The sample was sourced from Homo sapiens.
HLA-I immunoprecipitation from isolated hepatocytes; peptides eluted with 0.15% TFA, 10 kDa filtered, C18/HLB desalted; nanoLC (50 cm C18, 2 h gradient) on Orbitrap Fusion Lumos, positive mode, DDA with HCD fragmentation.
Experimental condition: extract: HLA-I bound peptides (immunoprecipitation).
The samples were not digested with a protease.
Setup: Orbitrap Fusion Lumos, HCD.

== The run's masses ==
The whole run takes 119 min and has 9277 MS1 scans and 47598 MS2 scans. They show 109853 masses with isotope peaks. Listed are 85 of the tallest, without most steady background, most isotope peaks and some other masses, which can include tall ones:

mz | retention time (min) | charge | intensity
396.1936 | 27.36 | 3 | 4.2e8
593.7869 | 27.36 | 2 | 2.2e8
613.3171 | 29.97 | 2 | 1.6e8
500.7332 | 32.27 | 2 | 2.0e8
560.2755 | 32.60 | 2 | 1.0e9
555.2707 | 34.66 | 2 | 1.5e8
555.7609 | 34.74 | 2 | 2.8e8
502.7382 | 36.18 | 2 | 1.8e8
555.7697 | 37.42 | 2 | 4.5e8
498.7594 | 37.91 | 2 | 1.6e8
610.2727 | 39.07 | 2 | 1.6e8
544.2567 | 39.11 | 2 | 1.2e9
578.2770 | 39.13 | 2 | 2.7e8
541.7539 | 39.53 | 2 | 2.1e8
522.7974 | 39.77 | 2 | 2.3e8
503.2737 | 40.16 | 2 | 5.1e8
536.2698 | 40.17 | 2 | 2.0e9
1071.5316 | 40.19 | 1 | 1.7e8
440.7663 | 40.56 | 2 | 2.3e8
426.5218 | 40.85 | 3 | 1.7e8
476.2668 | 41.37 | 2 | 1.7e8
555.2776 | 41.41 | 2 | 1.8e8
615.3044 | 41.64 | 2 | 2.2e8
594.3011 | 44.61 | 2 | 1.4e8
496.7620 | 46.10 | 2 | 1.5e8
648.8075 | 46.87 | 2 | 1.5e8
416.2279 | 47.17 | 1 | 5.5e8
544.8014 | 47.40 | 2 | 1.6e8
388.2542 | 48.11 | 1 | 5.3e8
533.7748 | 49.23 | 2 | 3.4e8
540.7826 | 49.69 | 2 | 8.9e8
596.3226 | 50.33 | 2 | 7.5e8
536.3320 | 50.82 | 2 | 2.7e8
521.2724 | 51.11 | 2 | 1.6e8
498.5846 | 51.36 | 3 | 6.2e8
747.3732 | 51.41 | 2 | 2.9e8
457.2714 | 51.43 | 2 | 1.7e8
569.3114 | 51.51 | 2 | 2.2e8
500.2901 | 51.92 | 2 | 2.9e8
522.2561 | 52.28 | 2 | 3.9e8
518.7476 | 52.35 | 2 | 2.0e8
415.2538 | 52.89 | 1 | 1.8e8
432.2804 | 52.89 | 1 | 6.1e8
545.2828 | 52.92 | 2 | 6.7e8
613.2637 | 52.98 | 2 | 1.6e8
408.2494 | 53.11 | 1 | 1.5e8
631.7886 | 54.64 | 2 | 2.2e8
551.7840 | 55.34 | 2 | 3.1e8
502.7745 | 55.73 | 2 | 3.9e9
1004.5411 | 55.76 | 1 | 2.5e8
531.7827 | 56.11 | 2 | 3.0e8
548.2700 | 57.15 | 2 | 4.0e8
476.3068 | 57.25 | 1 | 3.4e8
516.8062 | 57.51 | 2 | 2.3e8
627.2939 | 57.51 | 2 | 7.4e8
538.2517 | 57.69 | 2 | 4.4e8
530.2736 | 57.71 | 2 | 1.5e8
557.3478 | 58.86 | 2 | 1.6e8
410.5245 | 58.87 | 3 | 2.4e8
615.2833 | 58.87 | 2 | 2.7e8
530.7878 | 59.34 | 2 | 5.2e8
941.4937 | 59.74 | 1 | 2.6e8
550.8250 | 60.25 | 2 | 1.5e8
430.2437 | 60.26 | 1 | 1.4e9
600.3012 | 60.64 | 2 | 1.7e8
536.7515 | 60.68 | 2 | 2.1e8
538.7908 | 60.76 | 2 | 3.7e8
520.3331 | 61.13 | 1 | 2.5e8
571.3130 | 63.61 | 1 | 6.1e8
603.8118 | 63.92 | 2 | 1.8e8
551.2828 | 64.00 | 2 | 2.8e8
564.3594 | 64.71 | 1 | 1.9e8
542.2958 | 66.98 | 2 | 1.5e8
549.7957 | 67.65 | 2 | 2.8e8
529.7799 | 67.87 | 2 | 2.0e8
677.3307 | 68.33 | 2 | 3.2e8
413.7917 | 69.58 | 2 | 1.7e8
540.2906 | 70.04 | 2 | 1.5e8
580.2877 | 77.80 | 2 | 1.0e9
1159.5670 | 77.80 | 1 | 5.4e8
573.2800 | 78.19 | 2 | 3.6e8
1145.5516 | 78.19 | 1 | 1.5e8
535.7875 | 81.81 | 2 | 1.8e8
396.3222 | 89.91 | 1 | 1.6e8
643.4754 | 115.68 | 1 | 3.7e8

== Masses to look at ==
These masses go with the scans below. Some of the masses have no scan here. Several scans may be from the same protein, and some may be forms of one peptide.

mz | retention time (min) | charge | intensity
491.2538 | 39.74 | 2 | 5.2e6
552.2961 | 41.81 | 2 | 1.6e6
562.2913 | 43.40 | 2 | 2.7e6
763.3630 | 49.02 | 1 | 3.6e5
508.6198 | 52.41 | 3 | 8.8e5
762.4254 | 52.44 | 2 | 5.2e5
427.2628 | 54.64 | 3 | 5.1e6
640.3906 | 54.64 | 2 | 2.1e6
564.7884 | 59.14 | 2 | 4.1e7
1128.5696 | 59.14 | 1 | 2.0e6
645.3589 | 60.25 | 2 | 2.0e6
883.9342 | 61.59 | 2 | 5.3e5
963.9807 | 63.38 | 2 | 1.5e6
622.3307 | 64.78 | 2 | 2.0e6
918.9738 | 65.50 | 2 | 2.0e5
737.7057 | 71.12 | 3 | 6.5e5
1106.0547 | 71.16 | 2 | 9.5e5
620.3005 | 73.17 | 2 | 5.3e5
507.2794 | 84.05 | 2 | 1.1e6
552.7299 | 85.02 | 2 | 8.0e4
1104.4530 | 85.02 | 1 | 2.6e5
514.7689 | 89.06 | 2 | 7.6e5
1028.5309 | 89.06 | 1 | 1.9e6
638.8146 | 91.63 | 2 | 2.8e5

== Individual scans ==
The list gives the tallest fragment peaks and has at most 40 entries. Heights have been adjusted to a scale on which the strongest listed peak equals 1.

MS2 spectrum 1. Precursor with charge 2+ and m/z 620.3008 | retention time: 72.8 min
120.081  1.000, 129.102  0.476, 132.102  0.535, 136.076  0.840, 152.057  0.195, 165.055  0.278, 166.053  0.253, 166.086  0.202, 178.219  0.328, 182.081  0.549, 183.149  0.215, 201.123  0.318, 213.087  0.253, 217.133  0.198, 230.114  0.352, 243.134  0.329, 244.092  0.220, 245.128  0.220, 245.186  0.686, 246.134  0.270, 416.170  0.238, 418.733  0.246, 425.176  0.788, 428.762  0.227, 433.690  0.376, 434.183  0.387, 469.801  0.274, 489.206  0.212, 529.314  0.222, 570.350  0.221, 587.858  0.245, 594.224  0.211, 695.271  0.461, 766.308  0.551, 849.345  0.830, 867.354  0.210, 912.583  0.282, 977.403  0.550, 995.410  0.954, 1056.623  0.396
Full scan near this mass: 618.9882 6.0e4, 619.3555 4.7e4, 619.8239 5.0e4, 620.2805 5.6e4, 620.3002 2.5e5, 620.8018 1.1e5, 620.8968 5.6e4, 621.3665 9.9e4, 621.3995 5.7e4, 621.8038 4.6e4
Fragment ions:
  120.081 imm. F
  132.102 y1
  213.087 int PD
  217.133 a2
  230.114 int TQ
  245.128 b2
  245.186 y2
  594.224 b5
  695.271 b6
  766.308 b7
  849.345 b8-H2O
  867.354 b8
  977.403 b9-H2O
  995.410 b9
Top candidate: FPDSM(ox)TATQLL [0.99]
Protein: RNA-binding protein 39 (RBM39, Q14498)

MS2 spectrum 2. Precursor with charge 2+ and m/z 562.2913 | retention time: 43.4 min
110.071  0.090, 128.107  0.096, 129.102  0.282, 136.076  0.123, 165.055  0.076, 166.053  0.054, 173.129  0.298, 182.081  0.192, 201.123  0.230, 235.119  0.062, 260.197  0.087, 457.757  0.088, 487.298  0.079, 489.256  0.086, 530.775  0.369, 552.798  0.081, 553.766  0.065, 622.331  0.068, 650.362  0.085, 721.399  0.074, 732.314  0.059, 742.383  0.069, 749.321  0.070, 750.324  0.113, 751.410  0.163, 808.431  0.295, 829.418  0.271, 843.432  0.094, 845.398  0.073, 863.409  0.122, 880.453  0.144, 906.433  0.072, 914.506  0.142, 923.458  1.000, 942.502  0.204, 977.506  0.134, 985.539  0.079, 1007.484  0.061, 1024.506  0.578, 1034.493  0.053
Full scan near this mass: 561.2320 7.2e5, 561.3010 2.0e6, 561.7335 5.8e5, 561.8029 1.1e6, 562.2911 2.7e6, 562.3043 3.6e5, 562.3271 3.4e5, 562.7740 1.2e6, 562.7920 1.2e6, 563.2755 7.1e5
Fragment ions:
  136.076 imm. Y
  173.129 a2
  182.081 y1
  201.123 b2
  622.331 y5
  721.399 y6
  808.431 y7
  829.418 b8
  906.433 y8-NH3
  914.506 a9
  923.458 y8
  942.502 b9
  1007.484 y9-NH3
  1024.506 y9
Top candidate: VTDSVRGNLY [0.99]
Protein: Nidogen-1 (NID1, P14543)
Probably mixed in: M(ox)PETYQARL (2+, m/z 562.77): y4 487.298, y5 650.362, y6 751.410, y7 880.453, y8 977.506

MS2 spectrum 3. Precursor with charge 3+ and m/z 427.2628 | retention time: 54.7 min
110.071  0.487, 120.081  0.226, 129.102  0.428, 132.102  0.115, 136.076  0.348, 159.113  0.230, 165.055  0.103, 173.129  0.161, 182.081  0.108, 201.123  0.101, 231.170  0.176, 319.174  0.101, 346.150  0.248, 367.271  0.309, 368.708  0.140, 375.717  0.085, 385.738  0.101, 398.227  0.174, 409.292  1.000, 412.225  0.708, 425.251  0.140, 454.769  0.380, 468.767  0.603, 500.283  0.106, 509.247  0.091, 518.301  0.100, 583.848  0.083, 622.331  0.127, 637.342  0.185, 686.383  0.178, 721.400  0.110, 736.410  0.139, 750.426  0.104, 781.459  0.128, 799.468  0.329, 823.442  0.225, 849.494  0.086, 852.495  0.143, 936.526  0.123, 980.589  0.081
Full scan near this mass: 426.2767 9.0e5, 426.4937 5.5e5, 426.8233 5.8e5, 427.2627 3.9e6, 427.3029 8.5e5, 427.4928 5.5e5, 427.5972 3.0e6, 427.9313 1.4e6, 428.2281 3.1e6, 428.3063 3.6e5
Fragment ions:
  110.071 imm. H
  132.102 y1
  173.129 a2
  201.123 b2
  231.170 y2
  468.767 b9++
  583.848 y11++
  781.459 y7
  799.468 b8
  852.495 y8
  936.526 b9
  980.589 y9
Top candidate: LSVKAQTAHIVL [0.99]
Protein: Carbamoyl-phosphate synthase [ammonia], mitochondrial (CPS1, P31327)

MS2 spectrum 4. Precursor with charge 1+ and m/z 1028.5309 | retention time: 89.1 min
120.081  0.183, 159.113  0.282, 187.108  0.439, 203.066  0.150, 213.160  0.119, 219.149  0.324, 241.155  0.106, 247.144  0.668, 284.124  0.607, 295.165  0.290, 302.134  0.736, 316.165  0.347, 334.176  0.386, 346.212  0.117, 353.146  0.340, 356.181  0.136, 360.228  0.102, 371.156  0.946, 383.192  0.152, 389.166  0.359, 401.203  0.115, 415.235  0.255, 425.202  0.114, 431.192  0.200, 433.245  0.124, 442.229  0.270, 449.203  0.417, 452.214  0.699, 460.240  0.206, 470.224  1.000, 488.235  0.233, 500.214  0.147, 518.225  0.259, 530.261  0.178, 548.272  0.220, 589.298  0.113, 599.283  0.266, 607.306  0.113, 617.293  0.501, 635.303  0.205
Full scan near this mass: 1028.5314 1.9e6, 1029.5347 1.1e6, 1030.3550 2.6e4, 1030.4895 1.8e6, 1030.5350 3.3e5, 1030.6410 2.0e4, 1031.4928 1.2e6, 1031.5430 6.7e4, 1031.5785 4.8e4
Fragment ions:
  120.081 imm. F
  159.113 a2
  187.108 b2
  203.066 int DS
  213.160 int VL
  219.149 int VF-CO
  247.144 int VF
  295.165 y2
  302.134 b3
  316.165 int SVF-H2O
  334.176 int SVF
  346.212 int VFV
  360.228 int FVL
  371.156 b4-H2O
  389.166 b4
  401.203 int VDSV
  433.245 int SVFV
  449.203 int DSVF
  460.240 a5
  470.224 b5-H2O
  488.235 b5
  607.306 a6
  617.293 b6-H2O
  635.303 b6
Top candidate: SVDSVFVLY [0.99]
Protein: Nidogen-1 (NID1, P14543)

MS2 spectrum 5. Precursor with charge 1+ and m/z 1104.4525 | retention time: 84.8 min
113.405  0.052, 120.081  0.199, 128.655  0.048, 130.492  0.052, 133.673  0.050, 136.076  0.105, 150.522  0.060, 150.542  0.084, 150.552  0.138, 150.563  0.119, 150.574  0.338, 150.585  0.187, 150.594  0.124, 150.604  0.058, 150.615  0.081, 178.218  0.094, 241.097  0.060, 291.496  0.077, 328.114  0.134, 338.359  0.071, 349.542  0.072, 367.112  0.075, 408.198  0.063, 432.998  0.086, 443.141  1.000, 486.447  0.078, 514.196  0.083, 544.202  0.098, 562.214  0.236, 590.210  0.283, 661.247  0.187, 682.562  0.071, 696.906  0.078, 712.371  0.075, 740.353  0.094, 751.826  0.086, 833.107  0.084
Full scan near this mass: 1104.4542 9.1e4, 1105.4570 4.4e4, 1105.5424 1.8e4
Fragment ions:
  120.081 imm. F
  136.076 imm. Y
  328.114 b3
  443.141 b4
  562.214 a5
  590.210 b5
  661.247 b6
Top candidate: (pyro)-QSEDFAVYY [0.98]
Protein: Immunoglobulin kappa variable 3D-15 (IGKV3D-15, A0A087WSY6) (or a close relative)

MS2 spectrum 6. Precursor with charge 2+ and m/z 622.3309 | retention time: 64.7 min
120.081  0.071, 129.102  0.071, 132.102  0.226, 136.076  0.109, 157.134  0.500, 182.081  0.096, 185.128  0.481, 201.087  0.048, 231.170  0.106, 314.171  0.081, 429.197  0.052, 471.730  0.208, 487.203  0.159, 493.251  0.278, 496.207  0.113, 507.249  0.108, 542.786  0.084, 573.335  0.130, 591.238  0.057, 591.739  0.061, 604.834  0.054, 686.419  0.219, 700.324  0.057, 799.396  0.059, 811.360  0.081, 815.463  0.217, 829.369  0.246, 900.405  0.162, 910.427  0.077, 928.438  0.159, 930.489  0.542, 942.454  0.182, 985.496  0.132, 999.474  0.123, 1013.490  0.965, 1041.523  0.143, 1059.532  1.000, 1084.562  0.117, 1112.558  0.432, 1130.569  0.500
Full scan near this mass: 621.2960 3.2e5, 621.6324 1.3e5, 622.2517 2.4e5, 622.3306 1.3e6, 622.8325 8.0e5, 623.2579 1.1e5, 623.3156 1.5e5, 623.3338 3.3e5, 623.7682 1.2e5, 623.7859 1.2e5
Fragment ions:
  132.102 y1
  157.134 a2
  185.128 b2
  201.087 int AE
  231.170 y2
  314.171 b3
  429.197 b4
  471.730 b8++
  487.203 int EDEL
  507.249 b9++
  573.335 y5
  686.419 y6
  815.463 y7
  930.489 y8
  942.454 b8
  985.496 a9
  1013.490 b9
  1041.523 y9-H2O
  1059.532 y9
  1084.562 a10
  1112.558 b10
  1130.569 y10
Top candidate: LAEDELRDAVL [0.99]
Protein: ADP-ribosylation factor 1 (ARF1, P84077) (or a close relative)

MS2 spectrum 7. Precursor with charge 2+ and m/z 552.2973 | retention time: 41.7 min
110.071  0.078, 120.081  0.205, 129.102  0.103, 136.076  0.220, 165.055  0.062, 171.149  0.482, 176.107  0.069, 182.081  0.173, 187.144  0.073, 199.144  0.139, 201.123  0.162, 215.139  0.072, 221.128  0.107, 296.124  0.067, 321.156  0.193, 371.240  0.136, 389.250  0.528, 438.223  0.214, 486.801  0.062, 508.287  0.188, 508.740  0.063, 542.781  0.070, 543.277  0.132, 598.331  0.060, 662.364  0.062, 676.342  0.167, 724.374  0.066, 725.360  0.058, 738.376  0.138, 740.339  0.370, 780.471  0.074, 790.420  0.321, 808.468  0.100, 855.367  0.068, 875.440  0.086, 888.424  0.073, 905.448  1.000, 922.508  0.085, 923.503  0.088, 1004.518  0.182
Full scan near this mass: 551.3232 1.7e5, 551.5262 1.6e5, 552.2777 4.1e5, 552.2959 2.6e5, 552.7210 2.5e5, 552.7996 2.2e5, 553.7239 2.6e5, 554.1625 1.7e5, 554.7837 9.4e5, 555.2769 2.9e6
Fragment ions:
  136.076 imm. Y
  171.149 a2
  182.081 y1
  199.144 b2
  296.124 y2
  598.331 b5
  662.364 y5
  780.471 a7
  790.420 y6
  808.468 b7
  888.424 y7-NH3
  905.448 y7
  922.508 b8
  923.503 b8 isotope
  1004.518 y8
Top candidate: VVDQRPINY [0.99]
Protein: Nidogen-1 (NID1, P14543)

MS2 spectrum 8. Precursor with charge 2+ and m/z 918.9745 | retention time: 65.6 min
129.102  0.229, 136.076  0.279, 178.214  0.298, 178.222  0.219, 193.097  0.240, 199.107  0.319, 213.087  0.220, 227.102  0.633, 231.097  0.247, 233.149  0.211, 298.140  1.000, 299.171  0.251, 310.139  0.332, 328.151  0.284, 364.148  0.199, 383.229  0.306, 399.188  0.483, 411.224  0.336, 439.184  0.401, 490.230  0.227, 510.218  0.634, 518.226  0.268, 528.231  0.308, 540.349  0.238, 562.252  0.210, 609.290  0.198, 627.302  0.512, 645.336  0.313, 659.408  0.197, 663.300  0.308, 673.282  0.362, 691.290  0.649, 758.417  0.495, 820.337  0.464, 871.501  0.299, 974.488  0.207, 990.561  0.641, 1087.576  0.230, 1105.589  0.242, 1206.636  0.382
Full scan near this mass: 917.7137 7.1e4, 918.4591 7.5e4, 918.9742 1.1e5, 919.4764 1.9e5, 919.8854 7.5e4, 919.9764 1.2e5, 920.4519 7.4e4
Fragment ions:
  136.076 imm. Y
  193.097 a2
  233.149 y2
  490.230 a5
  518.226 b5
  659.408 y6
  990.561 y9
  1087.576 y10-H2O
  1105.589 y10
  1206.636 y11
Top candidate: GYPEAITDPAYKGQILT [0.90]
Protein: Carbamoyl-phosphate synthase [ammonia], mitochondrial (CPS1, P31327)

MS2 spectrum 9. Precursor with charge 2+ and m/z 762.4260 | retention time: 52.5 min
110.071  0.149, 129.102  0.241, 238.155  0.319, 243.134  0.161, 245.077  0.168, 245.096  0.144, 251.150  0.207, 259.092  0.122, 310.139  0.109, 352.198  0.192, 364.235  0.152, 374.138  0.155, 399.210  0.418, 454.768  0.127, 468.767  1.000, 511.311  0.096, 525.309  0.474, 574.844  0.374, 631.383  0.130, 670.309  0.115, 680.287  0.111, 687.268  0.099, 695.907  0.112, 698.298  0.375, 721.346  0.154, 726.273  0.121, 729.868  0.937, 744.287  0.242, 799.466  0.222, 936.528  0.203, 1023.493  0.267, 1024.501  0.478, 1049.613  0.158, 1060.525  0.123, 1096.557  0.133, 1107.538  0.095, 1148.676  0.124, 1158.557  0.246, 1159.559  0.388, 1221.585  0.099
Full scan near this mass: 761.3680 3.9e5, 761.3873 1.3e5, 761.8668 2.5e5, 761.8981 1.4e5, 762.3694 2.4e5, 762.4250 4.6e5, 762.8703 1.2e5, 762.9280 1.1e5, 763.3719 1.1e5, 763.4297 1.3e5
Against scan 3, this peptide measures about 244.07 Da heavier. The peaks in common include scan 3's b8, b9 and b9++. Moved by the same mass: scan 3's y8 to 1096.557 (y10 here).
Fragment ions:
  110.071 imm. H
  245.077 y2-H2O
  468.767 b9++
  525.309 b10++
  574.844 b11++
  631.383 b12++
  695.907 b13++
  799.466 b8
  936.528 b9
  1049.613 b10
  1096.557 y10
  1148.676 b11
Top candidate: LSVKAQTAHIVLED [0.99]
Protein: Carbamoyl-phosphate synthase [ammonia], mitochondrial (CPS1, P31327)

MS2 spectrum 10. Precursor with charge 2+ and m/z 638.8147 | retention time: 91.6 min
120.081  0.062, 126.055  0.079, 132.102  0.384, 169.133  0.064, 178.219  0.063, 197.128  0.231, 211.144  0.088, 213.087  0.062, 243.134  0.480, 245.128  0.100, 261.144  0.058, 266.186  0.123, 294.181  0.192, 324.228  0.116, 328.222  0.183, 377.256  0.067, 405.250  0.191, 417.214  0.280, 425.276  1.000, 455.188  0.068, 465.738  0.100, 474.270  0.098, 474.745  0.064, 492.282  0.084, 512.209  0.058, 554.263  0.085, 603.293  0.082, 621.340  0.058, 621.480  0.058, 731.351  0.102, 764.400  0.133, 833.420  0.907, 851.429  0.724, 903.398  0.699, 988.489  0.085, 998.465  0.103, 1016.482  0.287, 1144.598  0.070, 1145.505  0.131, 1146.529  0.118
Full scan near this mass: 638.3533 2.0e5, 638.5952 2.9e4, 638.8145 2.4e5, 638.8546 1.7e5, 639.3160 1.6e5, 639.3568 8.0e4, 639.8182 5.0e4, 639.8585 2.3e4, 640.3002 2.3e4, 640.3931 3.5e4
Fragment ions:
  120.081 imm. F
  132.102 y1
  243.134 y2-H2O
  245.128 b2
  261.144 y2
  455.188 int PGQGD
  603.293 b6
  731.351 b7
  903.398 b9
  988.489 a10
  998.465 b10-H2O
  1016.482 b10
Top candidate: FPFGPGQGDLEL [0.99]
Protein: Nidogen-1 (NID1, P14543)

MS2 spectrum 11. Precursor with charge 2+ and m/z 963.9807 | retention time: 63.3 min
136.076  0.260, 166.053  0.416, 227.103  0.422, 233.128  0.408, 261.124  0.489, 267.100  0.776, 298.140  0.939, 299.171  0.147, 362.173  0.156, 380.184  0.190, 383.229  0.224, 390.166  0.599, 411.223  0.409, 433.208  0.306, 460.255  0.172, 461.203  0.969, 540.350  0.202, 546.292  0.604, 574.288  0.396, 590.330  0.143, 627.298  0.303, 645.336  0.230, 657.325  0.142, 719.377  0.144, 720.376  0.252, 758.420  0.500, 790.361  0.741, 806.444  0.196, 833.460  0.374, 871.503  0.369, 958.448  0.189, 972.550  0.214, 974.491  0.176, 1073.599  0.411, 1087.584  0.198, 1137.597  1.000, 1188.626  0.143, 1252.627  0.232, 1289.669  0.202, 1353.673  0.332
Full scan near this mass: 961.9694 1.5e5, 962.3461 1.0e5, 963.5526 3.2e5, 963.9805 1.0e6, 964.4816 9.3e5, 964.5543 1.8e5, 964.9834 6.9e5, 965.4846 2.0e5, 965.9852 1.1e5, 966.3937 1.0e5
Fragment ions:
  136.076 imm. Y
  166.053 y1
  227.103 int PE
  233.128 a2
  261.124 b2
  267.100 y2
  298.140 int PEA
  299.171 int GQI
  362.173 a3
  380.184 y3
  390.166 b3
  411.223 int PEAI
  433.208 a4
  460.255 int PAYK
  461.203 b4
  546.292 a5
  574.288 b5
  627.298 int PEAITD
  645.336 int PAYKGQ
  657.325 b6-H2O
  790.361 b7
  806.444 y7
  958.448 b9
  1073.599 y10-CH4SO
  1137.597 y10
  1188.626 y11-CH4SO
  1252.627 y11
  1289.669 y12-CH4SO
  1353.673 y12
Top candidate: YPEAITDPAYKGQILTM(ox) [0.99]
Protein: Carbamoyl-phosphate synthase [ammonia], mitochondrial (CPS1, P31327)

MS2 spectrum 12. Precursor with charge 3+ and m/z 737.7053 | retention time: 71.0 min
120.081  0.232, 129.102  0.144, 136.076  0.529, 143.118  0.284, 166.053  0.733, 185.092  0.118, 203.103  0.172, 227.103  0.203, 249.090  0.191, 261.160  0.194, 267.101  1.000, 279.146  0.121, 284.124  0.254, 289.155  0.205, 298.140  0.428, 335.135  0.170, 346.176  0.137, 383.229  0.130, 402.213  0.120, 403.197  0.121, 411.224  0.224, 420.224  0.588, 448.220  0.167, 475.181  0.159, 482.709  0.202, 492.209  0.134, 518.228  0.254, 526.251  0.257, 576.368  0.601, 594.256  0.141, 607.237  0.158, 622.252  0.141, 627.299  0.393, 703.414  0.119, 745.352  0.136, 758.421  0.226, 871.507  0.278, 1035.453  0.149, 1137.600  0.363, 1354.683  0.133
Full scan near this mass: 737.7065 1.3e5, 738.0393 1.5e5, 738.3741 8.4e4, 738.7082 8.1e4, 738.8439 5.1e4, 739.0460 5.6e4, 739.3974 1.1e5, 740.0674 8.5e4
Relative to scan 11, this peptide measures about 284.15 Da heavier. Recurring here: scan 11's y1, y2 and y10. Shifted by that mass: scan 11's b4 to 745.352 (b8 here).
Fragment ions:
  136.076 imm. Y
  143.118 a2
  166.053 y1
  203.103 y2-CH4SO
  249.090 y2-H2O
  267.101 y2
  284.124 int DPA
  298.140 int PEA
  411.224 int PEAI
  420.224 a5
  448.220 b5
  627.299 int PEAITD
  745.352 b8
  1137.600 y10
Top candidate: GLGGYPEAITDPAYKGQILTM(ox) [0.90]
Protein: Carbamoyl-phosphate synthase [ammonia], mitochondrial (CPS1, P31327)

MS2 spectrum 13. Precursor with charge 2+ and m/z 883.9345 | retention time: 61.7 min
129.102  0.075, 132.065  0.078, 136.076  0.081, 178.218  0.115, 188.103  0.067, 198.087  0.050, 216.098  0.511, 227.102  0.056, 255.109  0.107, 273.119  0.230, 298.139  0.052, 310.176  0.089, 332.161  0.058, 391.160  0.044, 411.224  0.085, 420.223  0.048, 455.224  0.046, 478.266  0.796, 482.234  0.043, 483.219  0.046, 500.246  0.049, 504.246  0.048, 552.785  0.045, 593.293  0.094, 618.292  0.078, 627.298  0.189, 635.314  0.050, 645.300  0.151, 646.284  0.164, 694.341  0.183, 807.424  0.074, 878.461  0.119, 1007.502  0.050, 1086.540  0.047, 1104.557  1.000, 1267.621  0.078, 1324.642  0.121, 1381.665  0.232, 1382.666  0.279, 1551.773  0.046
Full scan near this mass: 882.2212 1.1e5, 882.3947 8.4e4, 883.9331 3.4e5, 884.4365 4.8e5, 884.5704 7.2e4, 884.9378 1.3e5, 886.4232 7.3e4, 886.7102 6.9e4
Fragment ions:
  129.102 y1-H2O
  136.076 imm. Y
  188.103 a2
  198.087 b2-H2O
  216.098 b2
  227.102 int PE
  255.109 b3-H2O
  273.119 b3
  298.139 int PEA
  310.176 y2
  332.161 int PAY
  411.224 int PEAI
  478.266 y4
  482.234 b6-H2O
  483.219 b6-NH3
  500.246 b6
  552.785 y10++
  593.293 y5
  627.298 int PEAITD
  645.300 b7-H2O
  646.284 b7-NH3
  694.341 y6
  807.424 y7
  878.461 y8
  1007.502 y9
  1086.540 y10-H2O
  1104.557 y10
  1267.621 y11
  1324.642 y12
  1381.665 y13
  1382.666 y13 isotope
  1551.773 y15
Top candidate: NTGLGGYPEAITDPAYK [0.99]
Protein: Carbamoyl-phosphate synthase [ammonia], mitochondrial (CPS1, P31327)

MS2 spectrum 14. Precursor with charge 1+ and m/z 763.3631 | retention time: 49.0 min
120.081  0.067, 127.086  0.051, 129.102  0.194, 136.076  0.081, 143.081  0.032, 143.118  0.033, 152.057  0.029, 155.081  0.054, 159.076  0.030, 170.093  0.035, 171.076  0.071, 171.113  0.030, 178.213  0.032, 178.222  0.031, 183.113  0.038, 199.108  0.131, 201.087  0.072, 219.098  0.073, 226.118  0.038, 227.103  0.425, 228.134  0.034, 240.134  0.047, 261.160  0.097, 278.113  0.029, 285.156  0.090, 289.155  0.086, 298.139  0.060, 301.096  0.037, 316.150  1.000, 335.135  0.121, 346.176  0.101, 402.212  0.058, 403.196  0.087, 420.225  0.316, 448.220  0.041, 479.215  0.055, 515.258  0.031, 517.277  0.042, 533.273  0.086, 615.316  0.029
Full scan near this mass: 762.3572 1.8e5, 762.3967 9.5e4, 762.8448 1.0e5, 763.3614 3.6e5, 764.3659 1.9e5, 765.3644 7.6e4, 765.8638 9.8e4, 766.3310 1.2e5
Fragment ions:
  136.076 imm. Y
  143.118 a2
  171.113 b2
  201.087 y2-H2O
  219.098 y2
  228.134 b3
  278.113 int GGY
  285.156 b4
  298.139 y3-H2O
  316.150 y3
  420.225 a5
  448.220 b5
  479.215 y4
Top candidate: GLGGYPEA [0.98]
Protein: Carbamoyl-phosphate synthase [ammonia], mitochondrial (CPS1, P31327)

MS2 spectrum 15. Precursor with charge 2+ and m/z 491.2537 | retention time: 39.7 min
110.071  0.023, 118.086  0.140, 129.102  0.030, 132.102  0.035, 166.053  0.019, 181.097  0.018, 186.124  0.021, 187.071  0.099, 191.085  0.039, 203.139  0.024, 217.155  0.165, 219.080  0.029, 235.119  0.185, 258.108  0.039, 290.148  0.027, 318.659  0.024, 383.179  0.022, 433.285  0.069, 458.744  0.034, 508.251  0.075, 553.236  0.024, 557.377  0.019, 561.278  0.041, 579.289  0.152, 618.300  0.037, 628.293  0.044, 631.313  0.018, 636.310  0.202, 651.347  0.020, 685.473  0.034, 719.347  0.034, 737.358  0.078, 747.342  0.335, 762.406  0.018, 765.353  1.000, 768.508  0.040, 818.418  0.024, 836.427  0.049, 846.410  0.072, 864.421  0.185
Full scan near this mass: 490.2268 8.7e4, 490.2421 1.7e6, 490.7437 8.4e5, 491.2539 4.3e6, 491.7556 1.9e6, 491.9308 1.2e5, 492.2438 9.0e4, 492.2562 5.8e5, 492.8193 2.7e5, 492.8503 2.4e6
Fragment ions:
  110.071 imm. H
  118.086 y1
  187.071 int GE
  217.155 y2
  235.119 b2
  258.108 int AGE
  290.148 b6++
  318.659 b7++
  383.179 b8++
  508.251 b5
  561.278 b6-H2O
  579.289 b6
  618.300 b7-H2O
  636.310 b7
  737.358 a8
  747.342 b8-H2O
  765.353 b8
  836.427 a9
  846.410 b9-H2O
  864.421 b9
Top candidate: HPSSVAGEVV [0.99]
Protein: Carbamoyl-phosphate synthase [ammonia], mitochondrial (CPS1, P31327)

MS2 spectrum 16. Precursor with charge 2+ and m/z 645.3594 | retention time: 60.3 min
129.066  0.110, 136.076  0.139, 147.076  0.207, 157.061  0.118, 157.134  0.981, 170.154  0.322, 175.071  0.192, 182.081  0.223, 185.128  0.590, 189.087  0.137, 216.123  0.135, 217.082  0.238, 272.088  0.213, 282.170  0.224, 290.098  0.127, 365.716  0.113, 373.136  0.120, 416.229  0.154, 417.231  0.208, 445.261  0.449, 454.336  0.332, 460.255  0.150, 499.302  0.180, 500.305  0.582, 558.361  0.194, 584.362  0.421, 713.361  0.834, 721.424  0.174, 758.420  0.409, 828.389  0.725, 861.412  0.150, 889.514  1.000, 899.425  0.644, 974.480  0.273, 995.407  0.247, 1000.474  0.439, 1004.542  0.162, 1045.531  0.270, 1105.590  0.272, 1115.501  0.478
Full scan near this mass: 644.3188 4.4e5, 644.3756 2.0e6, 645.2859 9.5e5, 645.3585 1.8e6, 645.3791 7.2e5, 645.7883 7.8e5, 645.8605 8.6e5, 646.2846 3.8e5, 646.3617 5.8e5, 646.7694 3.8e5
Fragment ions:
  136.076 imm. Y
  157.134 a2
  185.128 b2
  445.261 y8++
  460.255 int PAYK
  558.361 y5
  721.424 y6
  889.514 y8
  1004.542 y9
  1045.531 b10
  1105.590 y10
Top candidate: AITDPAYKGQIL [0.99]
Protein: Carbamoyl-phosphate synthase [ammonia], mitochondrial (CPS1, P31327)

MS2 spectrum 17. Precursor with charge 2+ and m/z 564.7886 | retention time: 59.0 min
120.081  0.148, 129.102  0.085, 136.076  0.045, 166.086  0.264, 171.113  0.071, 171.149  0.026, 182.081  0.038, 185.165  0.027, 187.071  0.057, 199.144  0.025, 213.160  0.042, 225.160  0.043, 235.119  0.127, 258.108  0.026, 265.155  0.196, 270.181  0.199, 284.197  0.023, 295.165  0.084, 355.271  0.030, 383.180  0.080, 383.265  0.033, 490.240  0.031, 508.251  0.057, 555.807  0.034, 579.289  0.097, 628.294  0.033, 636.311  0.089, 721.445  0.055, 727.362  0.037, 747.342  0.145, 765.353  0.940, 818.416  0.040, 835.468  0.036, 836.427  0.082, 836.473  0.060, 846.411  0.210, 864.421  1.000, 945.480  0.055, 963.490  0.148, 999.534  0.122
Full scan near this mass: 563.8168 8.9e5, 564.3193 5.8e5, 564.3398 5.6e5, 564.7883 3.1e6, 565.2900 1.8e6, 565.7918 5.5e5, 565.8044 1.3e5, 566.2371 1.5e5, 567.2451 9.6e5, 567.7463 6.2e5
Compared with scan 15, the neutral mass is about 147.07 Da heavier. The peaks in common include scan 15's b2, b5, b6, b7, b8, b8++ and b9. Shifted by that mass: scan 15's y1 to 265.155 (y2 here).
Fragment ions:
  120.081 imm. F
  166.086 y1
  171.113 int VA
  171.149 int VV-CO
  187.071 int GE
  199.144 int VV
  235.119 b2
  258.108 int AGE
  265.155 y2
  383.180 b8++
  490.240 b5-H2O
  508.251 b5
  579.289 b6
  636.311 b7
  747.342 b8-H2O
  765.353 b8
  836.427 a9
  846.411 b9-H2O
  864.421 b9
  945.480 b10-H2O
  963.490 b10
Top candidate: HPSSVAGEVVF [0.99]
Protein: Carbamoyl-phosphate synthase [ammonia], mitochondrial (CPS1, P31327)

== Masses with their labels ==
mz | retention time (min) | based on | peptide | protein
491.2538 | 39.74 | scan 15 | HPSSVAGEVV | CPS1
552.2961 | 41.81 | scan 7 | VVDQRPINY | NID1
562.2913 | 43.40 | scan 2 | VTDSVRGNLY | NID1
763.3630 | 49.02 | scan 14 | GLGGYPEA | CPS1
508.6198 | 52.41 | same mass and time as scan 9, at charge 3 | LSVKAQTAHIVLED | CPS1
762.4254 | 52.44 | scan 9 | LSVKAQTAHIVLED | CPS1
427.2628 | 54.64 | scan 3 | LSVKAQTAHIVL | CPS1
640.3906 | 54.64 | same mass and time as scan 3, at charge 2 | LSVKAQTAHIVL | CPS1
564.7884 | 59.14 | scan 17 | HPSSVAGEVVF | CPS1
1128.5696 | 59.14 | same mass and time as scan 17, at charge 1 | HPSSVAGEVVF | CPS1
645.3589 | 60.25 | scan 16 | AITDPAYKGQIL | CPS1
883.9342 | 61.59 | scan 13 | NTGLGGYPEAITDPAYK | CPS1
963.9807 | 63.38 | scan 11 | YPEAITDPAYKGQILTM(ox) | CPS1
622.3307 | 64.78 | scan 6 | LAEDELRDAVL | ARF1 (or a close relative)
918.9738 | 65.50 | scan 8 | GYPEAITDPAYKGQILT | CPS1
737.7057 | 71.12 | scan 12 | GLGGYPEAITDPAYKGQILTM(ox) | CPS1
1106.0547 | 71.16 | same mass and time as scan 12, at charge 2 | GLGGYPEAITDPAYKGQILTM(ox) | CPS1
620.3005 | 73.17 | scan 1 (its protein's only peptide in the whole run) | FPDSM(ox)TATQLL | RBM39 (rests on one peptide)
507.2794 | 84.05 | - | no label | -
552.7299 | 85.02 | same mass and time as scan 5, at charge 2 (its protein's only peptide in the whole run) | (pyro)-QSEDFAVYY | IGKV3D-15 (or a close relative) (rests on one peptide)
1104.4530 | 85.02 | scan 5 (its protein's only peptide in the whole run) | (pyro)-QSEDFAVYY | IGKV3D-15 (or a close relative) (rests on one peptide)
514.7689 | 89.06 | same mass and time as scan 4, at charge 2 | SVDSVFVLY | NID1
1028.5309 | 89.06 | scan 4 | SVDSVFVLY | NID1
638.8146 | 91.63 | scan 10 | FPFGPGQGDLEL | NID1

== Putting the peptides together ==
- Scans 2, 4, 7 and 10: 4 peptides of Nidogen-1 (NID1, P14543). These scans cover residues 35-46, 634-642, 753-761 and 1070-1079 of its 1247 residues.
- Scans 3, 8, 9, 11, 12, 13, 14, 15, 16 and 17: 10 peptides of Carbamoyl-phosphate synthase [ammonia], mitochondrial (CPS1, P31327). These scans cover residues 39-52 and 63-96 of its 1500 residues.